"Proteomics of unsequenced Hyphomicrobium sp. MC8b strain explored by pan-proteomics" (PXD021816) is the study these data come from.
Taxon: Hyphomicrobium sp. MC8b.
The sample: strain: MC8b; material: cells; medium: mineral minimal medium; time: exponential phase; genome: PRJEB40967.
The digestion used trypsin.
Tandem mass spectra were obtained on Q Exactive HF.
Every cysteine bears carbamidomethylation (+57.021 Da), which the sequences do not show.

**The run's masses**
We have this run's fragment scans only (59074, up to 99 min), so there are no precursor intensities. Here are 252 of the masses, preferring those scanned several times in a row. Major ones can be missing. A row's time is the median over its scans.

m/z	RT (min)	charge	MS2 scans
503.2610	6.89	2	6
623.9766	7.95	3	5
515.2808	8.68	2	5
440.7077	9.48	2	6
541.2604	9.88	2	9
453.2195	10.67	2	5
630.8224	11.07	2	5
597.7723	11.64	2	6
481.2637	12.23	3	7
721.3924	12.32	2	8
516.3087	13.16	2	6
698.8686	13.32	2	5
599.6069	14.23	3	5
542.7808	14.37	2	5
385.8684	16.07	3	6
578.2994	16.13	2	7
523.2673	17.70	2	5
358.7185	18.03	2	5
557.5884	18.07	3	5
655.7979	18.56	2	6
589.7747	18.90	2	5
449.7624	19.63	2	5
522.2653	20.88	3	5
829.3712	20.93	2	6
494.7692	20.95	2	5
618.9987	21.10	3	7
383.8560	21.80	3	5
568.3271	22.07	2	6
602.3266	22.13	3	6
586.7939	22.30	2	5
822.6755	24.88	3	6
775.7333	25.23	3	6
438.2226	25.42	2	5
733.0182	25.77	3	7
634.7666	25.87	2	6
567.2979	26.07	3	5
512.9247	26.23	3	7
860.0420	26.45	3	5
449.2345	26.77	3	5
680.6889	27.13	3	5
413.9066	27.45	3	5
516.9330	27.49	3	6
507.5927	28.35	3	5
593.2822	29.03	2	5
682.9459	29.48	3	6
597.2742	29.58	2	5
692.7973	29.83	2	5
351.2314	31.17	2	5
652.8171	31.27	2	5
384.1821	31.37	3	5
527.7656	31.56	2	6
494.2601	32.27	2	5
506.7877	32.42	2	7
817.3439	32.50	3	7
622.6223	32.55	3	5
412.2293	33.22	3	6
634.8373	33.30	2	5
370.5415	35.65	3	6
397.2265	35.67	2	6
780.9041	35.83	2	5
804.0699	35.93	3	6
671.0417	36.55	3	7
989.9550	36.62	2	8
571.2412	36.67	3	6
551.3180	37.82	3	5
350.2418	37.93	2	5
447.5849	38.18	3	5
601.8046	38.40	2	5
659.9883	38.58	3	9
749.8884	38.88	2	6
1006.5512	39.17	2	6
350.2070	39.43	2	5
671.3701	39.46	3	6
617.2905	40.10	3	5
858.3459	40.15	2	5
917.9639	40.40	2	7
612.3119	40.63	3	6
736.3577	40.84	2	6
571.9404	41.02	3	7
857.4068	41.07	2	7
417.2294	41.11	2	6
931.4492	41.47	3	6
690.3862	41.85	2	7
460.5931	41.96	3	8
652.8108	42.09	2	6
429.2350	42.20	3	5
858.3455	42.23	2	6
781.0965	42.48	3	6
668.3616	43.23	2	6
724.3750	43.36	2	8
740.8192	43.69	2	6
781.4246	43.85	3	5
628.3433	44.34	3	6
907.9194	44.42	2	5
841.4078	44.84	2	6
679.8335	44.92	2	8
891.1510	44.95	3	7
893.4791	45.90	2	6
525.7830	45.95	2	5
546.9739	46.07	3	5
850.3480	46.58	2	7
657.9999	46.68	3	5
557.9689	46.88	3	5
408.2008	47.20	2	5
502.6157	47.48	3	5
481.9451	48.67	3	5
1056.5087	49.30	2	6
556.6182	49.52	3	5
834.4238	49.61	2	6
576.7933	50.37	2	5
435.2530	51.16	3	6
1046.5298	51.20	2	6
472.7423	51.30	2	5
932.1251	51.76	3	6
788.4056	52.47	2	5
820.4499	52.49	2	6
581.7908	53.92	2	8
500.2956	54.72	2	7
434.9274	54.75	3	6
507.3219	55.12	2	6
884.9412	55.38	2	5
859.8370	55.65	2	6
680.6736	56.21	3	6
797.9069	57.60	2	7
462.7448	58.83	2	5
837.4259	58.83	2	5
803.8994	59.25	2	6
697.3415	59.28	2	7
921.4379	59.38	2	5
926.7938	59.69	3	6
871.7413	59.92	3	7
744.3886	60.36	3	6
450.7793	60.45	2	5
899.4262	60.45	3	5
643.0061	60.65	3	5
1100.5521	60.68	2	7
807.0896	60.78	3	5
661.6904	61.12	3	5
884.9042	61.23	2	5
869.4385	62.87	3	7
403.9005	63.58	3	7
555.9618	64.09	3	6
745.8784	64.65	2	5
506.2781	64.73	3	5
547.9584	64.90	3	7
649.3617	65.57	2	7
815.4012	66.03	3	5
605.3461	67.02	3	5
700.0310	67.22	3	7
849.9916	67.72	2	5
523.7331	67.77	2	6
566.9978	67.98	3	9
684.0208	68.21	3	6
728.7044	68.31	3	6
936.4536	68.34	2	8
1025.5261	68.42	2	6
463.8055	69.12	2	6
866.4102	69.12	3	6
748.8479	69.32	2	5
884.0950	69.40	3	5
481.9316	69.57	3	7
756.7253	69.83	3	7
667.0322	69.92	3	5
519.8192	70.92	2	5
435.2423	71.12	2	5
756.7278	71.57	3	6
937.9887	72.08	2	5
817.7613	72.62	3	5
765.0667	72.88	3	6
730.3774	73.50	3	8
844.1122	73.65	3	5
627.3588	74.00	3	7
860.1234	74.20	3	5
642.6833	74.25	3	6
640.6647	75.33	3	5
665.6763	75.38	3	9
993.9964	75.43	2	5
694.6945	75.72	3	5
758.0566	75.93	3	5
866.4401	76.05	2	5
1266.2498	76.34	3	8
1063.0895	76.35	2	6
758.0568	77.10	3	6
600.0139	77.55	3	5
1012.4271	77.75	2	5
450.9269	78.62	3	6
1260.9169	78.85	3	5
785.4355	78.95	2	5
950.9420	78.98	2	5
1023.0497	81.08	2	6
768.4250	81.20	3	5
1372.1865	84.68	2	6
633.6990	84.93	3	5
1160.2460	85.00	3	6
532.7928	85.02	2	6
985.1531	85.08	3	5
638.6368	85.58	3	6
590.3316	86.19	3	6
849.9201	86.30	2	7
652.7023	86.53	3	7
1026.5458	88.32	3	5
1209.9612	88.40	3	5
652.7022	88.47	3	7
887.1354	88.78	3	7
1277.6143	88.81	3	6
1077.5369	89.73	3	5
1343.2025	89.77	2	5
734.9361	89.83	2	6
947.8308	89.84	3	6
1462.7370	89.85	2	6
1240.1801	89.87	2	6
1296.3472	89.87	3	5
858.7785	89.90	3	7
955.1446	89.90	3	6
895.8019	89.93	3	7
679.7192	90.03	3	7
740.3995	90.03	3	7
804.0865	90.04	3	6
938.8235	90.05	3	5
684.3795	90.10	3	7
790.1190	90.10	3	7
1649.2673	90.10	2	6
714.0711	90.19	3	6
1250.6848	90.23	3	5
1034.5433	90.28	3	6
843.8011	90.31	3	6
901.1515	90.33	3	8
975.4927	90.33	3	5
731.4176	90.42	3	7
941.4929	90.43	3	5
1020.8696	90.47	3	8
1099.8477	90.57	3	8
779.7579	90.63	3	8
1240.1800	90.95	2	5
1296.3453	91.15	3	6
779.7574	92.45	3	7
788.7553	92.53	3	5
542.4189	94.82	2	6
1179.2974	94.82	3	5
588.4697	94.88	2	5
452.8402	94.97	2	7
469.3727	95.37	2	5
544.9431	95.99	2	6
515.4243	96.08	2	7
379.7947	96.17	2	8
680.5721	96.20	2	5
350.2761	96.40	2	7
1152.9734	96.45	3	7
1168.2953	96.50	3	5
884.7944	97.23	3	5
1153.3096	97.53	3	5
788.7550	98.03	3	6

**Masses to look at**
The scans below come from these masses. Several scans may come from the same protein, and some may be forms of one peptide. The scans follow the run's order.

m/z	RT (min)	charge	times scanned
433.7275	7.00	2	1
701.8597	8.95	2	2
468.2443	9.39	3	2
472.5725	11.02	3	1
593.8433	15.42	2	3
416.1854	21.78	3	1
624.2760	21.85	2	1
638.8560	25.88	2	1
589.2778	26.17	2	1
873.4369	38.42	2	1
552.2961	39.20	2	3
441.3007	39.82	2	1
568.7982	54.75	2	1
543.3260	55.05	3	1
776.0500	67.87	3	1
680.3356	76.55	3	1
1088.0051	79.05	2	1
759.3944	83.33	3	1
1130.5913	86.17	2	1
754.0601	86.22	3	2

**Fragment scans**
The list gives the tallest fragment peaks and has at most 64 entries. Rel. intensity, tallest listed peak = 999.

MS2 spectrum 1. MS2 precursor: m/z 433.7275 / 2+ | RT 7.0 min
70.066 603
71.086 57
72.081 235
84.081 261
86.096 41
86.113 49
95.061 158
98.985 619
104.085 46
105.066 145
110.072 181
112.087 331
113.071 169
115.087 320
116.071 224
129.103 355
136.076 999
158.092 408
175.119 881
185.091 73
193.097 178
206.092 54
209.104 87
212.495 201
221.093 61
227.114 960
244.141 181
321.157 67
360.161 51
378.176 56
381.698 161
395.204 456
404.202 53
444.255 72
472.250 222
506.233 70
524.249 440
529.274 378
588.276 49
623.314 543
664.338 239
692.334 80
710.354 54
Hits:
#1 SRVEGYR (0.99)
Labelled peaks: y1 (175.119), y3 (395.204), y4 (524.249), y5 (623.314), b2 (244.141), b4 (472.250), b5 (529.274), b6 (692.334), y1-NH3 (158.092), y2-NH3 (321.157), y3-NH3 (378.176), y4-H2O (506.233), y6-NH3 2+ (381.698), b2-NH3 (227.114), a4 (444.255), a6 (664.338), internal-GY-CO (193.097), internal-GY (221.093), immonium V (72.081), immonium R-NH3 (112.087), immonium Y (136.076)

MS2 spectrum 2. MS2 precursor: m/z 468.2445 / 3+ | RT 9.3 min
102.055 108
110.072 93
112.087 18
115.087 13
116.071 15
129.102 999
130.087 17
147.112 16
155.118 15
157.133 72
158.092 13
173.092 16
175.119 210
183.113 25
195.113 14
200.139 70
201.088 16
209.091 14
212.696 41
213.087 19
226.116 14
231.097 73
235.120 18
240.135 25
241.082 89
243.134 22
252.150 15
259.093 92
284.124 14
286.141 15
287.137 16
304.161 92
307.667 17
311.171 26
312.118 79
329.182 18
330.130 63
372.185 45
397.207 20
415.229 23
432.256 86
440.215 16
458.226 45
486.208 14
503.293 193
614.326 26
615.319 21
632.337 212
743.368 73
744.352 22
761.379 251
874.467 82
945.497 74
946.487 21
Hits:
#1 AKEEAIEEAKER (0.98)
Labelled peaks: y1 (175.119), y2 (304.161), y3 (432.256), y4 (503.293), y4 2+ (252.150), y5 (632.337), y6 (761.379), y7 (874.467), y8 (945.497), b2 (200.139), b3 (329.182), b4 (458.226), y1-NH3 (158.092), y2-NH3 (287.137), y3-NH3 (415.229), y5-H2O (614.326), y5-H2O 2+ (307.667), y6-H2O (743.368), y6-NH3 (744.352), y6-H2O 2+ (372.185), b2-NH3 (183.113), b3-H2O (311.171), b4-H2O (440.215), internal-EA-CO (173.092), internal-EA (201.088), internal-EE-CO (231.097), internal-EE-H2O (241.082), internal-IE (243.134), internal-EE (259.093), internal-EEA-H2O (312.118), internal-EEA (330.130), immonium E (102.055), immonium R-NH3 (112.087)

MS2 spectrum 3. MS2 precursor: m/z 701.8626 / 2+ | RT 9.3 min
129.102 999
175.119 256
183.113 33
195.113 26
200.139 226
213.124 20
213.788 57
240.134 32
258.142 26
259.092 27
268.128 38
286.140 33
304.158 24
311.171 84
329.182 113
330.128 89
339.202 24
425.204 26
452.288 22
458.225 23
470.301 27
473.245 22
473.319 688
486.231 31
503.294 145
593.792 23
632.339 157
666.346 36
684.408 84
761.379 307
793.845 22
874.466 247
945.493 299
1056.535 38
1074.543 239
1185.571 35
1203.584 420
The same neutral mass as scan 2, in a different charge state and at about the same time. The peaks in common include that scan's b4, y1, y2, y4, y5, y6, y7 and y8.
Hits:
#1 AKEEAIEEAKER (0.99)
Labelled peaks: y1 (175.119), y2 (304.158), y4 (503.294), y5 (632.339), y6 (761.379), y7 (874.466), y8 (945.493), y9 (1074.543), y10 (1203.584), y11 2+ (666.346), b2 (200.139), b3 (329.182), b4 (458.225), y9-H2O (1056.535), y10-H2O (1185.571), b2-NH3 (183.113), b3-H2O (311.171), internal-EE (259.092), internal-EEA (330.128)

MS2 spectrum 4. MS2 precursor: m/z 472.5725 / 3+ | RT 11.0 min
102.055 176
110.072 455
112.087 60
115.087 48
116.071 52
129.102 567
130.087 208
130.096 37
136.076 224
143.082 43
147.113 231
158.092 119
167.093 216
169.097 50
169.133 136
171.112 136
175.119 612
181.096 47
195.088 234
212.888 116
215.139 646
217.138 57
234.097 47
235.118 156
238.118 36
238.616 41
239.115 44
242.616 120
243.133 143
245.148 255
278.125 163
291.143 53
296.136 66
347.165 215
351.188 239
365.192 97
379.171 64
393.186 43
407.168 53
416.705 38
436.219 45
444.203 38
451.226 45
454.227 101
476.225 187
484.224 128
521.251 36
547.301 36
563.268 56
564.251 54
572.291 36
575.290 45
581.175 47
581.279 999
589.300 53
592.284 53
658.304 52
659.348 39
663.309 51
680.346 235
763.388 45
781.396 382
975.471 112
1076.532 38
Hits:
#1 IEPTGHTVPHGDR (0.99)
Labelled peaks: y1 (175.119), y3 (347.165), y4 (484.224), y4 2+ (242.616), y5 (581.279), y5 2+ (291.143), y6 (680.346), y7 (781.396), y9 (975.471), y10 (1076.532), b2 (243.133), y1-NH3 (158.092), y5-H2O (563.268), y5-NH3 (564.251), y7-H2O (763.388), a2 (215.139), internal-GH-CO (167.093), internal-GH (195.088), internal-PH (235.118), internal-HT (239.115), internal-TGH-H2O (278.125), internal-TGH (296.136), internal-PTGH (393.186), internal-PHGD (407.168), immonium E (102.055), immonium H (110.072), immonium R-NH3 (112.087)

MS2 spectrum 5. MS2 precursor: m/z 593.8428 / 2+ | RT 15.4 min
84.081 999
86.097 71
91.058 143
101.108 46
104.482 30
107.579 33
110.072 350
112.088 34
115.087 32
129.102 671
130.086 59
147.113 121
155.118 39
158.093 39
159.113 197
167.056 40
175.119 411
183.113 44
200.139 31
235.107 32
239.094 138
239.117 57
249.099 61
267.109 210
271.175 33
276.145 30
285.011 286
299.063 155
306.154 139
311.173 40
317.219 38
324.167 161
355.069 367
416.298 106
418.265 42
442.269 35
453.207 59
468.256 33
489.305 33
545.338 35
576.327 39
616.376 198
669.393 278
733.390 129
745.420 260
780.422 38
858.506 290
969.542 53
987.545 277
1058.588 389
Hits:
#1 KAELEAEIKR (0.99)
Labelled peaks: y1 (175.119), y3 (416.298), y4 (545.338), y5 (616.376), y6 (745.420), y7 (858.506), y8 (987.545), y9 (1058.588), b2 (200.139), b4 (442.269), y1-NH3 (158.093), y8-H2O (969.542), b2-NH3 (183.113), b3-H2O (311.173), a1 (101.108), immonium K-NH3 (84.081), immonium L/I (86.097), immonium R-NH3 (112.088)

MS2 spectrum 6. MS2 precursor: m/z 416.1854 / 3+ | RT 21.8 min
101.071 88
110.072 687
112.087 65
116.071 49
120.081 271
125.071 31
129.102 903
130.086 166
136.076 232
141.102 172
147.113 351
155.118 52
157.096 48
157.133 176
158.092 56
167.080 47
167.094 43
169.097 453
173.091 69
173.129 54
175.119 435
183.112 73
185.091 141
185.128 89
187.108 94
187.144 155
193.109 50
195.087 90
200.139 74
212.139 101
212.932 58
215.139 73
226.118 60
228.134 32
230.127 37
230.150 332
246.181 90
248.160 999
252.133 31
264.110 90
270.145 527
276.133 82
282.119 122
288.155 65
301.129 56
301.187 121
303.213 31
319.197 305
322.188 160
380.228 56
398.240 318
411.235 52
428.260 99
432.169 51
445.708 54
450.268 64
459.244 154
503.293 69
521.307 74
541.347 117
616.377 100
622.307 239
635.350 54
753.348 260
Hits:
#1 DPSGHMYHFR (0.99)
Labelled peaks: y1 (175.119), y2 (322.188), y3 (459.244), y3 2+ (230.127), y4 (622.307), y5 (753.348), y6 2+ (445.708), y1-NH3 (158.092), a2 (185.091), internal-SGH-H2O (264.110), internal-SGH (282.119), internal-HMY (432.169), immonium H (110.072), immonium R-NH3 (112.087), immonium F (120.081), immonium Y (136.076)

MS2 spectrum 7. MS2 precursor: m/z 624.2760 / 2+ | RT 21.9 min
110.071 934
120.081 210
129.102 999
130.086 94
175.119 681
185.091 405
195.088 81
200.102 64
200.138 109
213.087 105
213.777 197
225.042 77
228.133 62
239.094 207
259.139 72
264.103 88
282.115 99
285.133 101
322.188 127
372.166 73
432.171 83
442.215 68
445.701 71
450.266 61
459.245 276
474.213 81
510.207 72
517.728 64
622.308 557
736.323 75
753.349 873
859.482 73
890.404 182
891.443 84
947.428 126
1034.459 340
Hits:
#1 DPSGHMYHFR at M+1 (0.99)
Labelled peaks: y1 (175.119), y2 (322.188), y3 (459.245), y4 (622.308), y5 (753.349), y6 (890.404), y6 2+ (445.701), y7 (947.428), y7 2+ (474.213), y8 (1034.459), y8 2+ (517.728), b2 (213.087), y3-NH3 (442.215), y5-NH3 (736.323), a2 (185.091), internal-GH (195.088), internal-HF (285.133), internal-HMY (432.171), immonium H (110.071), immonium F (120.081)

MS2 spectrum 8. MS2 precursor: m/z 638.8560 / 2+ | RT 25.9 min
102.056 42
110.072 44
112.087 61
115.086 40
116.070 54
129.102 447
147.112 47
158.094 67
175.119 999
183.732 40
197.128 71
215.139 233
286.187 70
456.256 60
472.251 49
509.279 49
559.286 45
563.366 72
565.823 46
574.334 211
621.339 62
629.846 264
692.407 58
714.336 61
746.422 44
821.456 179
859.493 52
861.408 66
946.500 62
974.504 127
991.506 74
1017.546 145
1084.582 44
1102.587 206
Hits:
#1 ELGREEFLKR (0.98)
Labelled peaks: y1 (175.119), y4 (563.366), y5 (692.407), y6 (821.456), y9 2+ (574.334), b4 (456.256), b6 (714.336), b7 (861.408), b9 (1102.587), y1-NH3 (158.094), y2-NH3 (286.187), y8-NH3 (1017.546), y8-NH3 2+ (509.279), y9-NH3 2+ (565.823), b9-H2O (1084.582), a1 (102.056), a2 (215.139), p-H2O 2+ (629.846), immonium R-NH3 (112.087)

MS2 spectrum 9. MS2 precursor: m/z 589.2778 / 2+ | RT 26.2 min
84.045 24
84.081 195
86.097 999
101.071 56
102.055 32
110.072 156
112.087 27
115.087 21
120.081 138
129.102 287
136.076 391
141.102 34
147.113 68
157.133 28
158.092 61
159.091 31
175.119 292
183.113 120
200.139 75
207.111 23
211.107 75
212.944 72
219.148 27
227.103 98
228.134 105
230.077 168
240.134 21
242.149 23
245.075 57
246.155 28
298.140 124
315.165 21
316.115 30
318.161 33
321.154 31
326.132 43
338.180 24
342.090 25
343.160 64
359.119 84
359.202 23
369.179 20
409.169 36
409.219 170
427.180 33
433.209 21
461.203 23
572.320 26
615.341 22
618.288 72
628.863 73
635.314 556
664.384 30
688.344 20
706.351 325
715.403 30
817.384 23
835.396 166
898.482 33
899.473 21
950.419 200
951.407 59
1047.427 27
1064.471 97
Hits:
#1 INDEAPEAYR (0.99)
Labelled peaks: y1 (175.119), y2 (338.180), y3 (409.219), y5 (635.314), y5 2+ (318.161), y6 (706.351), y7 (835.396), y8 (950.419), y9 (1064.471), b2 (228.134), b3 (343.160), y1-NH3 (158.092), y2-NH3 (321.154), y5-NH3 (618.288), y6-H2O (688.344), y7-H2O (817.384), y9-NH3 (1047.427), b2-NH3 (211.107), b3-NH3 (326.132), a2 (200.139), a3 (315.165), internal-PE (227.103), internal-ND (230.077), internal-DE (245.075), internal-EAP (298.140), internal-DEA (316.115), internal-NDE (359.119), internal-APEA (369.179), internal-EAPE (427.180), internal-PEAY (461.203), immonium E-H2O (84.045), immonium L/I (86.097), immonium E (102.055), immonium R-NH3 (112.087), immonium Y (136.076)

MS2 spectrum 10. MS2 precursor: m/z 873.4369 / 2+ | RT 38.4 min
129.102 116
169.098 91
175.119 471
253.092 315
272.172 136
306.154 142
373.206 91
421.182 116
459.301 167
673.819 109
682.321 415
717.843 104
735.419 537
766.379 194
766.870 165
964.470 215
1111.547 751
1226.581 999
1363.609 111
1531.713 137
Hits:
#1 ITPAHDFNDFEVGKR (0.99)
Labelled peaks: y1 (175.119), y4 (459.301), y6 (735.419), y8 (964.470), y9 (1111.547), y10 (1226.581), y11 2+ (682.321), y12 2+ (717.843), y13 (1531.713), y13 2+ (766.379), y11-NH3 2+ (673.819), internal-PA (169.098), internal-HD (253.092), internal-PAH (306.154), internal-PAHD (421.182)

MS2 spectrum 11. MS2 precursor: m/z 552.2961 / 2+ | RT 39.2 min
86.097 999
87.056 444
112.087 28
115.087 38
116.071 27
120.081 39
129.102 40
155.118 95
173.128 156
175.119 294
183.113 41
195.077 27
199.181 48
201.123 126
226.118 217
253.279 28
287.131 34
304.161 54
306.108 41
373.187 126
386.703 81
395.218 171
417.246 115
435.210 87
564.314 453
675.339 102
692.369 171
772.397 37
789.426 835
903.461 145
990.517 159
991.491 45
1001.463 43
Hits:
#1 LSNPQFIER (0.99)
Labelled peaks: y1 (175.119), y2 (304.161), y3 (417.246), y4 (564.314), y5 (692.369), y6 (789.426), y6 2+ (395.218), y7 (903.461), b2 (201.123), y2-NH3 (287.131), y6-NH3 (772.397), y6-NH3 2+ (386.703), b2-H2O (183.113), a2 (173.128), internal-PQ (226.118), internal-PQF (373.187), immonium L/I (86.097), immonium N (87.056), immonium R-NH3 (112.087), immonium F (120.081)

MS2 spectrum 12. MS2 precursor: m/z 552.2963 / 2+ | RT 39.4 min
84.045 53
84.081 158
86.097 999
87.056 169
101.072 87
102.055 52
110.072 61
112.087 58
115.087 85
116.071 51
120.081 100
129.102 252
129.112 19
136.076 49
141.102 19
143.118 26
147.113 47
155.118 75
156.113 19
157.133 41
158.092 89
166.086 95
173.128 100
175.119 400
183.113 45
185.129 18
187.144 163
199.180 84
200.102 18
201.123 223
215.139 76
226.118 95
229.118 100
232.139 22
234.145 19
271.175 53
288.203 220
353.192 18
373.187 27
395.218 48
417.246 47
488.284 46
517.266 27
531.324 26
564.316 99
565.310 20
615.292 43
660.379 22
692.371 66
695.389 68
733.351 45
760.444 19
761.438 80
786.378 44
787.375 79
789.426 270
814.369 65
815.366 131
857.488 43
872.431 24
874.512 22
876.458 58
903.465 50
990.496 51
Same precursor as scan 11 and at about the same time. Recurring here: that scan's b2, y1, y3, y4, y5, y6, y6 2+ and y7.
Hits:
#1 LSNPQFIER (0.95)
Labelled peaks: y1 (175.119), y3 (417.246), y4 (564.316), y5 (692.371), y6 (789.426), y6 2+ (395.218), y7 (903.465), y8 (990.496), b2 (201.123), y1-NH3 (158.092), b2-H2O (183.113), a2 (173.128), internal-PQ (226.118), internal-PQF (373.187), immonium E-H2O (84.045), immonium L/I (86.097), immonium N (87.056), immonium Q (101.072), immonium E (102.055), immonium R-NH3 (112.087), immonium F (120.081), immonium R (129.112)

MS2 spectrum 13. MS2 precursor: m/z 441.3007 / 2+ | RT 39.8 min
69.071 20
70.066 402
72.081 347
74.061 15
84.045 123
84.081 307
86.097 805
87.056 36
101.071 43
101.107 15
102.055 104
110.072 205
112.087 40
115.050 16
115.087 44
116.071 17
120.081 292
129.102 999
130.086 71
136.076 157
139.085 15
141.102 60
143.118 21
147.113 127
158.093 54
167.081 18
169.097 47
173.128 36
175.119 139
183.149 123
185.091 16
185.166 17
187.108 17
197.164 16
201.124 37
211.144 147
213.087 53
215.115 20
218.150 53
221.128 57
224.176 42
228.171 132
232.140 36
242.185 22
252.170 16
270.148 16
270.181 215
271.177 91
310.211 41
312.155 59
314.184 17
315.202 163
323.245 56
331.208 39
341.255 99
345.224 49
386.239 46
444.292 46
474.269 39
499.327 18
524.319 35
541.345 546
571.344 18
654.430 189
Hits:
#1 VKLPLVGR (0.99)
Labelled peaks: y1 (175.119), y2 (232.140), y3 (331.208), y4 (444.292), y5 (541.345), y5 2+ (271.177), y6 (654.430), b2 (228.171), b3 (341.255), y1-NH3 (158.093), y2-NH3 (215.115), y3-NH3 (314.184), y5-NH3 (524.319), b2-NH3 (211.144), b3-H2O (323.245), internal-KL (242.185), internal-LVG (270.181), internal-PLV (310.211), immonium P (70.066), immonium V (72.081), immonium K-NH3 (84.081), immonium L/I (86.097), immonium K (101.107), immonium R-NH3 (112.087)

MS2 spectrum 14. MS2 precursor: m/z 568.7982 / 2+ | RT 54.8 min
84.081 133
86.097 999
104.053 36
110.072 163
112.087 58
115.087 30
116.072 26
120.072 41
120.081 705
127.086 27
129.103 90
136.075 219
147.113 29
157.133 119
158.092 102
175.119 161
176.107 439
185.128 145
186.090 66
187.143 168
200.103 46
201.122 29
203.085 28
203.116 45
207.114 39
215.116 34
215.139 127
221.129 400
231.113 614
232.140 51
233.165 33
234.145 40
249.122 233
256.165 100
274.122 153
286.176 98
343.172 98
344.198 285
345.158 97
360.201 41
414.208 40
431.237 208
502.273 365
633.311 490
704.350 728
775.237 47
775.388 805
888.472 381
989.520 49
Hits:
#1 FTLAAMAAQGR (0.99)
Labelled peaks: y1 (175.119), y2 (232.140), y3 (360.201), y4 (431.237), y5 (502.273), y6 (633.311), y7 (704.350), y8 (775.388), y9 (888.472), y10 (989.520), b2 (249.122), y1-NH3 (158.092), y2-NH3 (215.116), y3-NH3 (343.172), y4-NH3 (414.208), b2-H2O (231.113), b3-H2O (344.198), a2 (221.129), internal-LA-CO (157.133), internal-LA (185.128), internal-TL-CO (187.143), internal-AQ (200.103), internal-AM (203.085), internal-TL (215.139), internal-LAA (256.165), internal-AAM (274.122), internal-TLA (286.176), internal-AAMA (345.158), immonium L/I (86.097), immonium M (104.053), immonium R-NH3 (112.087), immonium F (120.081)

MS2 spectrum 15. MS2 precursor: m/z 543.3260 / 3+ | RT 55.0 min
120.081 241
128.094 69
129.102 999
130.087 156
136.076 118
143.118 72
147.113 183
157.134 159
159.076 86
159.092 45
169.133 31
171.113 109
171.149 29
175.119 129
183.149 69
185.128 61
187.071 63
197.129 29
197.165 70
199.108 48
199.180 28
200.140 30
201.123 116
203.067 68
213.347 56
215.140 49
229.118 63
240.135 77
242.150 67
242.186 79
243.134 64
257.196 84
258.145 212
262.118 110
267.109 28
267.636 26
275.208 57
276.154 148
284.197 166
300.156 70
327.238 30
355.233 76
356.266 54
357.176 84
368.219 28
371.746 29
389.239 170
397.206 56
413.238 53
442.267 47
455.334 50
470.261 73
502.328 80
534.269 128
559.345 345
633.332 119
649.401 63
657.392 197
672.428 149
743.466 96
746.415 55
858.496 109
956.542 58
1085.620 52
Hits:
#1 KKVVSDIDALGLLEK (0.99)
Labelled peaks: y1 (147.113), y2 (276.154), y3 (389.239), y4 (502.328), y5 (559.345), y6 (672.428), y7 (743.466), y8 (858.496), b2 (257.196), b2 2+ (129.102), b3 (356.266), b4 (455.334), b6 (657.392), b9 (956.542), y1-NH3 (130.087), y2-H2O (258.145), b9-NH3 2+ (470.261), internal-LG-CO (143.118), internal-AL-CO (157.134), internal-DA-CO (159.076), internal-LG (171.113), internal-AL (185.128), internal-DA (187.071), internal-DI-CO (201.123), internal-SD (203.067), internal-LE-CO (215.140), internal-DI (229.118), internal-ALG (242.150), internal-LE (243.134), internal-LGL (284.197), internal-IDA (300.156), internal-KVV (327.238), internal-ALGL (355.233), internal-DALG (357.176), internal-IDAL (413.238)

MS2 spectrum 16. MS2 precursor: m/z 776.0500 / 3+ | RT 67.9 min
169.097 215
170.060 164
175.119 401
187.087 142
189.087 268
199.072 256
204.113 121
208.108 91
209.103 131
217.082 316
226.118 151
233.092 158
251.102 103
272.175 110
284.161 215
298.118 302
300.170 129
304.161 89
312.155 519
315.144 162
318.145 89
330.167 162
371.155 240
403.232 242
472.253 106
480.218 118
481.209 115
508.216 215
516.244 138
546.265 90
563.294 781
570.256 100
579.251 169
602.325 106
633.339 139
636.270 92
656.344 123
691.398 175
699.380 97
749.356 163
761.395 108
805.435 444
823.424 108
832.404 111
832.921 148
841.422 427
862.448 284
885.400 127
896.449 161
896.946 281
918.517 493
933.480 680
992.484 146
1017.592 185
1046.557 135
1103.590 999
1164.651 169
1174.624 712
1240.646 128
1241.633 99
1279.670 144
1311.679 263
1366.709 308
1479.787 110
Hits:
#1 DVLWQ[Deamidated]PGTDHAGIATQMVVER at M+2 (0.75)
#2 DVLWQPGTDHAGIATQMVVER at M+3 (0.15)
Deamidation and a 13C precursor both add about 1 Da.
Labelled peaks under the best match: y1 (175.119), y2 (304.161), y3 (403.232), y5 (633.339), y6 (761.395), y7 (862.448), y8 (933.480), y9 (1046.557), y10 (1103.590), y11 (1174.624), y12 (1311.679), y12 2+ (656.344), y16 2+ (841.422), y16-H2O 2+ (832.404), y17-H2O 2+ (896.946), internal-PGTD (371.155), internal-PGTDH (508.216), internal-PGTDHA (579.251)

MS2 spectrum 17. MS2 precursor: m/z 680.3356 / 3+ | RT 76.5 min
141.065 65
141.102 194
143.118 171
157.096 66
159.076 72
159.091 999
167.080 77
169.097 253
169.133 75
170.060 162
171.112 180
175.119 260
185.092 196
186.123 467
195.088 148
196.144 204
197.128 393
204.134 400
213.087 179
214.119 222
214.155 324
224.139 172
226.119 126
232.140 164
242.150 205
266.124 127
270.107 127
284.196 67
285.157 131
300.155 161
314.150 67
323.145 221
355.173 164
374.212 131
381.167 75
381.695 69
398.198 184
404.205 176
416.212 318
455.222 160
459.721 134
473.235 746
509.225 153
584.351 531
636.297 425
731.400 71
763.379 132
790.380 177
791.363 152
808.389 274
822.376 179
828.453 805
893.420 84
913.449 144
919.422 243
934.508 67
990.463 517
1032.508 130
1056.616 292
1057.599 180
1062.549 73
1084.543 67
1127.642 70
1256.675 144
Hits:
#1 QLWWGHQIPAWYGPDGK (0.99)
Labelled peaks: y2 (204.134), y4 (416.212), y5 (473.235), y6 (636.297), y7 (822.376), y8 (893.420), y9 (990.463), b2 (242.150), b6 (808.389), y2-H2O (186.123), y4-H2O (398.198), y5-H2O (455.222), b2-H2O (224.139), b6-H2O (790.380), b6-NH3 (791.363), b7-NH3 (919.422), b7-H2O 2+ (459.721), b8-NH3 (1032.508), a2 (214.155), internal-PA-CO (141.102), internal-PA (169.097), internal-PD-CO (185.092), internal-GH (195.088), internal-PD (213.087), internal-HQ (266.124), internal-GPD (270.107), internal-GHQ (323.145), internal-PAW (355.173), internal-WGH (381.167), internal-WGHQ (509.225), immonium W (159.091)

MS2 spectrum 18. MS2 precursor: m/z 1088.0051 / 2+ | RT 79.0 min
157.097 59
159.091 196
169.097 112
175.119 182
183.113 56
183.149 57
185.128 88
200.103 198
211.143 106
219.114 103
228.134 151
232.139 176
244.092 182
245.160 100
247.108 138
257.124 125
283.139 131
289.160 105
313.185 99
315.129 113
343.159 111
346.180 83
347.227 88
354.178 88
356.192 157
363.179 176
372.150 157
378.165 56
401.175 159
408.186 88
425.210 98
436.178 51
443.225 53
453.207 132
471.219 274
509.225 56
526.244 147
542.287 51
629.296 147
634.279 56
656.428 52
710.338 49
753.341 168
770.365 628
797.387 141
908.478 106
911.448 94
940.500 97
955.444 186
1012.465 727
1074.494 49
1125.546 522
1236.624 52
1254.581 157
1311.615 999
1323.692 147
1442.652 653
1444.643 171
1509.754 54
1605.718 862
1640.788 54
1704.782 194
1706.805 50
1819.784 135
Hits:
#1 VGAQDVYMGEIGGQPFYMGR (0.99)
Labelled peaks: y1 (175.119), y2 (232.139), y3 (363.179), y4 (526.244), y6 (770.365), y8 (955.444), y9 (1012.465), y10 (1125.546), y11 (1254.581), y12 (1311.615), y13 (1442.652), y14 (1605.718), y15 (1704.782), b2 (157.097), b3 (228.134), b4 (356.192), b5 (471.219), y6-NH3 (753.341), b5-H2O (453.207), a5 (443.225), internal-AQ (200.103), internal-QD (244.092), internal-GAQ (257.124), internal-GQP (283.139), internal-AQD (315.129), internal-QDV (343.159), internal-GAQD (372.150), internal-DVY (378.165)

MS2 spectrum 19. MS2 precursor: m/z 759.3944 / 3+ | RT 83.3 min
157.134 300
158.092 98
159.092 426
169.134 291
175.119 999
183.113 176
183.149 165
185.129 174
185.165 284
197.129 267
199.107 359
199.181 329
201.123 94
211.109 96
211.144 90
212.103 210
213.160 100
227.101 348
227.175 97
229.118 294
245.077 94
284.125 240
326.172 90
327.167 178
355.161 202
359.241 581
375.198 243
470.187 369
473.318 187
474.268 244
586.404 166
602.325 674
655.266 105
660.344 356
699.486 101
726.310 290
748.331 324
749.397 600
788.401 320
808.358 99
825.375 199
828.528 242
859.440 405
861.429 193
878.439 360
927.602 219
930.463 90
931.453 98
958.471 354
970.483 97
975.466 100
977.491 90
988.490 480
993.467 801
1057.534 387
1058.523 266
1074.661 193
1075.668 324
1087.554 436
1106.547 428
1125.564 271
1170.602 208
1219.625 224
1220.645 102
Hits:
#1 SKGNVM[Oxidation]DPLVLIDEFGADALR (0.99)
Labelled peaks: y1 (175.119), y3 (359.241), y4 (474.268), y6 (602.325), y7 (749.397), y7 2+ (375.198), y8 (878.439), y9 (993.467), y10 (1106.547), y11 (1219.625), b7 (748.331), b9 (958.471), b10 (1057.534), y1-NH3 (158.092), y9-H2O (975.466), b2-NH3 (199.107), internal-AL-CO (157.134), internal-PL-CO (183.149), internal-AL (185.129), internal-LV-CO (185.165), internal-LI-CO (199.181), internal-ID-CO (201.123), internal-PL (211.144), internal-LV (213.160), internal-LI (227.175), internal-ID (229.118), internal-DE (245.077), internal-DPL (326.172)

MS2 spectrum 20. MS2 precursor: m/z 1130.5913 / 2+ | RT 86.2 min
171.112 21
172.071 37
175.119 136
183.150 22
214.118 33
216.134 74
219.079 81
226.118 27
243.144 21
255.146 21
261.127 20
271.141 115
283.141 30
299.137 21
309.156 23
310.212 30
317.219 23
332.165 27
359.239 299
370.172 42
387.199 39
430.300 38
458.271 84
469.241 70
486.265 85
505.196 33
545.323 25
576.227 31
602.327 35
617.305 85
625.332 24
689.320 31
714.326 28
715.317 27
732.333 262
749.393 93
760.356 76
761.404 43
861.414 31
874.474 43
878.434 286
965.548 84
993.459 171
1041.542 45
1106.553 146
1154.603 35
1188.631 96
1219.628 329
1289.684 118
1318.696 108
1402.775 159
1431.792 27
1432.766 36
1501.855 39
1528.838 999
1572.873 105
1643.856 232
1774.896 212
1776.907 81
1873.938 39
Relative to scan 19, this peptide measures about 15.99 Da lighter. The peaks in common include scan 19's y1, y3, y6, y7, y8, y9, y10 and y11. Moved by the same mass: that scan's b7 to 732.333, b10 to 1041.542.
Hits:
#1 SKGNVMDPLVLIDEFGADALR (0.99)
Labelled peaks: y1 (175.119), y3 (359.239), y6 (602.327), y7 (749.393), y8 (878.434), y9 (993.459), y10 (1106.553), y11 (1219.628), y12 (1318.696), y13 (1431.792), y14 (1528.838), y15 (1643.856), y16 (1774.896), b2 (216.134), b4 (387.199), b5 (486.265), b6 (617.305), b7 (732.333), b10 (1041.542), y8-NH3 (861.414), b3-H2O (255.146), b4-NH3 (370.172), b5-NH3 (469.241), b7-H2O (714.326), b7-NH3 (715.317), a5 (458.271), internal-GN (172.071), internal-NV (214.118), internal-GNV (271.141), internal-PLV (310.212)

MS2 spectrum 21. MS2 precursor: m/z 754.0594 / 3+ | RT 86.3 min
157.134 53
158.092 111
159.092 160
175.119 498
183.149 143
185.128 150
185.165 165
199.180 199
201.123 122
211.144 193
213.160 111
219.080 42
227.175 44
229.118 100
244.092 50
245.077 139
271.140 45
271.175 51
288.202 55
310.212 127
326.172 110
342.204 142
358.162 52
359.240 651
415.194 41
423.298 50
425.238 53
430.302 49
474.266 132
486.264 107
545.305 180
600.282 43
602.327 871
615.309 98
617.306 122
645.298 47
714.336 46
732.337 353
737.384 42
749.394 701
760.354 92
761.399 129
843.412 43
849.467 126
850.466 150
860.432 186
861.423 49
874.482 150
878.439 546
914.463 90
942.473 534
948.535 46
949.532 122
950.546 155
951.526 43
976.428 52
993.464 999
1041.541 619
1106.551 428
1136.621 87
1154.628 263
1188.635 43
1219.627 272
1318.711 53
Same neutral mass as scan 20, in a different charge state and at about the same time. The peaks in common include scan 20's y3, y6, y7, y8, y9, y10, y11 and y12.
Hits:
#1 SKGNVMDPLVLIDEFGADALR (0.99)
Labelled peaks: y1 (175.119), y2 (288.202), y3 (359.240), y4 (474.266), y5 (545.305), y6 (602.327), y7 (749.394), y8 (878.439), y9 (993.464), y10 (1106.551), y11 (1219.627), y12 (1318.711), b5 (486.264), b6 (617.306), b7 (732.337), b8 2+ (415.194), b9 (942.473), b10 (1041.541), b11 (1154.628), y1-NH3 (158.092), y2-NH3 (271.175), y8-H2O (860.432), y9-NH3 (976.428), b6-NH3 (600.282), b7-NH3 2+ (358.162), b11-H2O (1136.621), internal-AL-CO (157.134), internal-PL-CO (183.149), internal-AL (185.128), internal-LV-CO (185.165), internal-LI-CO (199.180), internal-ID-CO (201.123), internal-PL (211.144), internal-LV (213.160), internal-LI (227.175), internal-ID (229.118), internal-GAD (244.092), internal-DE (245.077), internal-GNV (271.140), internal-PLV (310.212), internal-DPL (326.172), internal-LID (342.204), internal-PLVL (423.298), internal-DPLV (425.238)

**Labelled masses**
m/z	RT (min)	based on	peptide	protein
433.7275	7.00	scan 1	SRVEGYR	a variant or close relative of valS
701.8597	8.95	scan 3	AKEEAIEEAKER	valS
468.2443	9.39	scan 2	AKEEAIEEAKER	valS
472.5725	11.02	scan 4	IEPTGHTVPHGDR	valS
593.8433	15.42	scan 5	KAELEAEIKR	a variant or close relative of valS
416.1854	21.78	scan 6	DPSGHMYHFR	valS
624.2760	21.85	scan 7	DPSGHMYHFR at M+1	valS
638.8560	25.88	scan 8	ELGREEFLKR	valS
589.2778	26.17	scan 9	INDEAPEAYR	valS
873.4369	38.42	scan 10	ITPAHDFNDFEVGKR	valS
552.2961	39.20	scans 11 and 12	LSNPQFIER	valS
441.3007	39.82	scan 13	VKLPLVGR	valS
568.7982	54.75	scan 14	FTLAAMAAQGR	valS
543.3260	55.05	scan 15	KKVVSDIDALGLLEK	a variant or close relative of valS
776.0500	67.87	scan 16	DVLWQ[Deamidated]PGTDHAGIATQMVVER at M+2 (uncertain)	valS
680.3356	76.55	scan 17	QLWWGHQIPAWYGPDGK	valS
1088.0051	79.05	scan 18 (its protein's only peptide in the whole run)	VGAQDVYMGEIGGQPFYMGR	DUF779 domain-containing protein (A0A1I7MV29) (rests on one peptide)
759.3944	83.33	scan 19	SKGNVM[Oxidation]DPLVLIDEFGADALR	valS
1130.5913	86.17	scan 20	SKGNVMDPLVLIDEFGADALR	valS
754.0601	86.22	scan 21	SKGNVMDPLVLIDEFGADALR	valS

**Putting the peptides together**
- Scans 1, 2, 3, 4, 5, 6, 7, 8, 9, 10, 11, 12, 13, 14, 15, 16, 17, 19, 20 and 21: 15 peptides of Valine--tRNA ligase (valS, A0A1I7NEK1, Hyphomicrobium facile) or of its close relatives.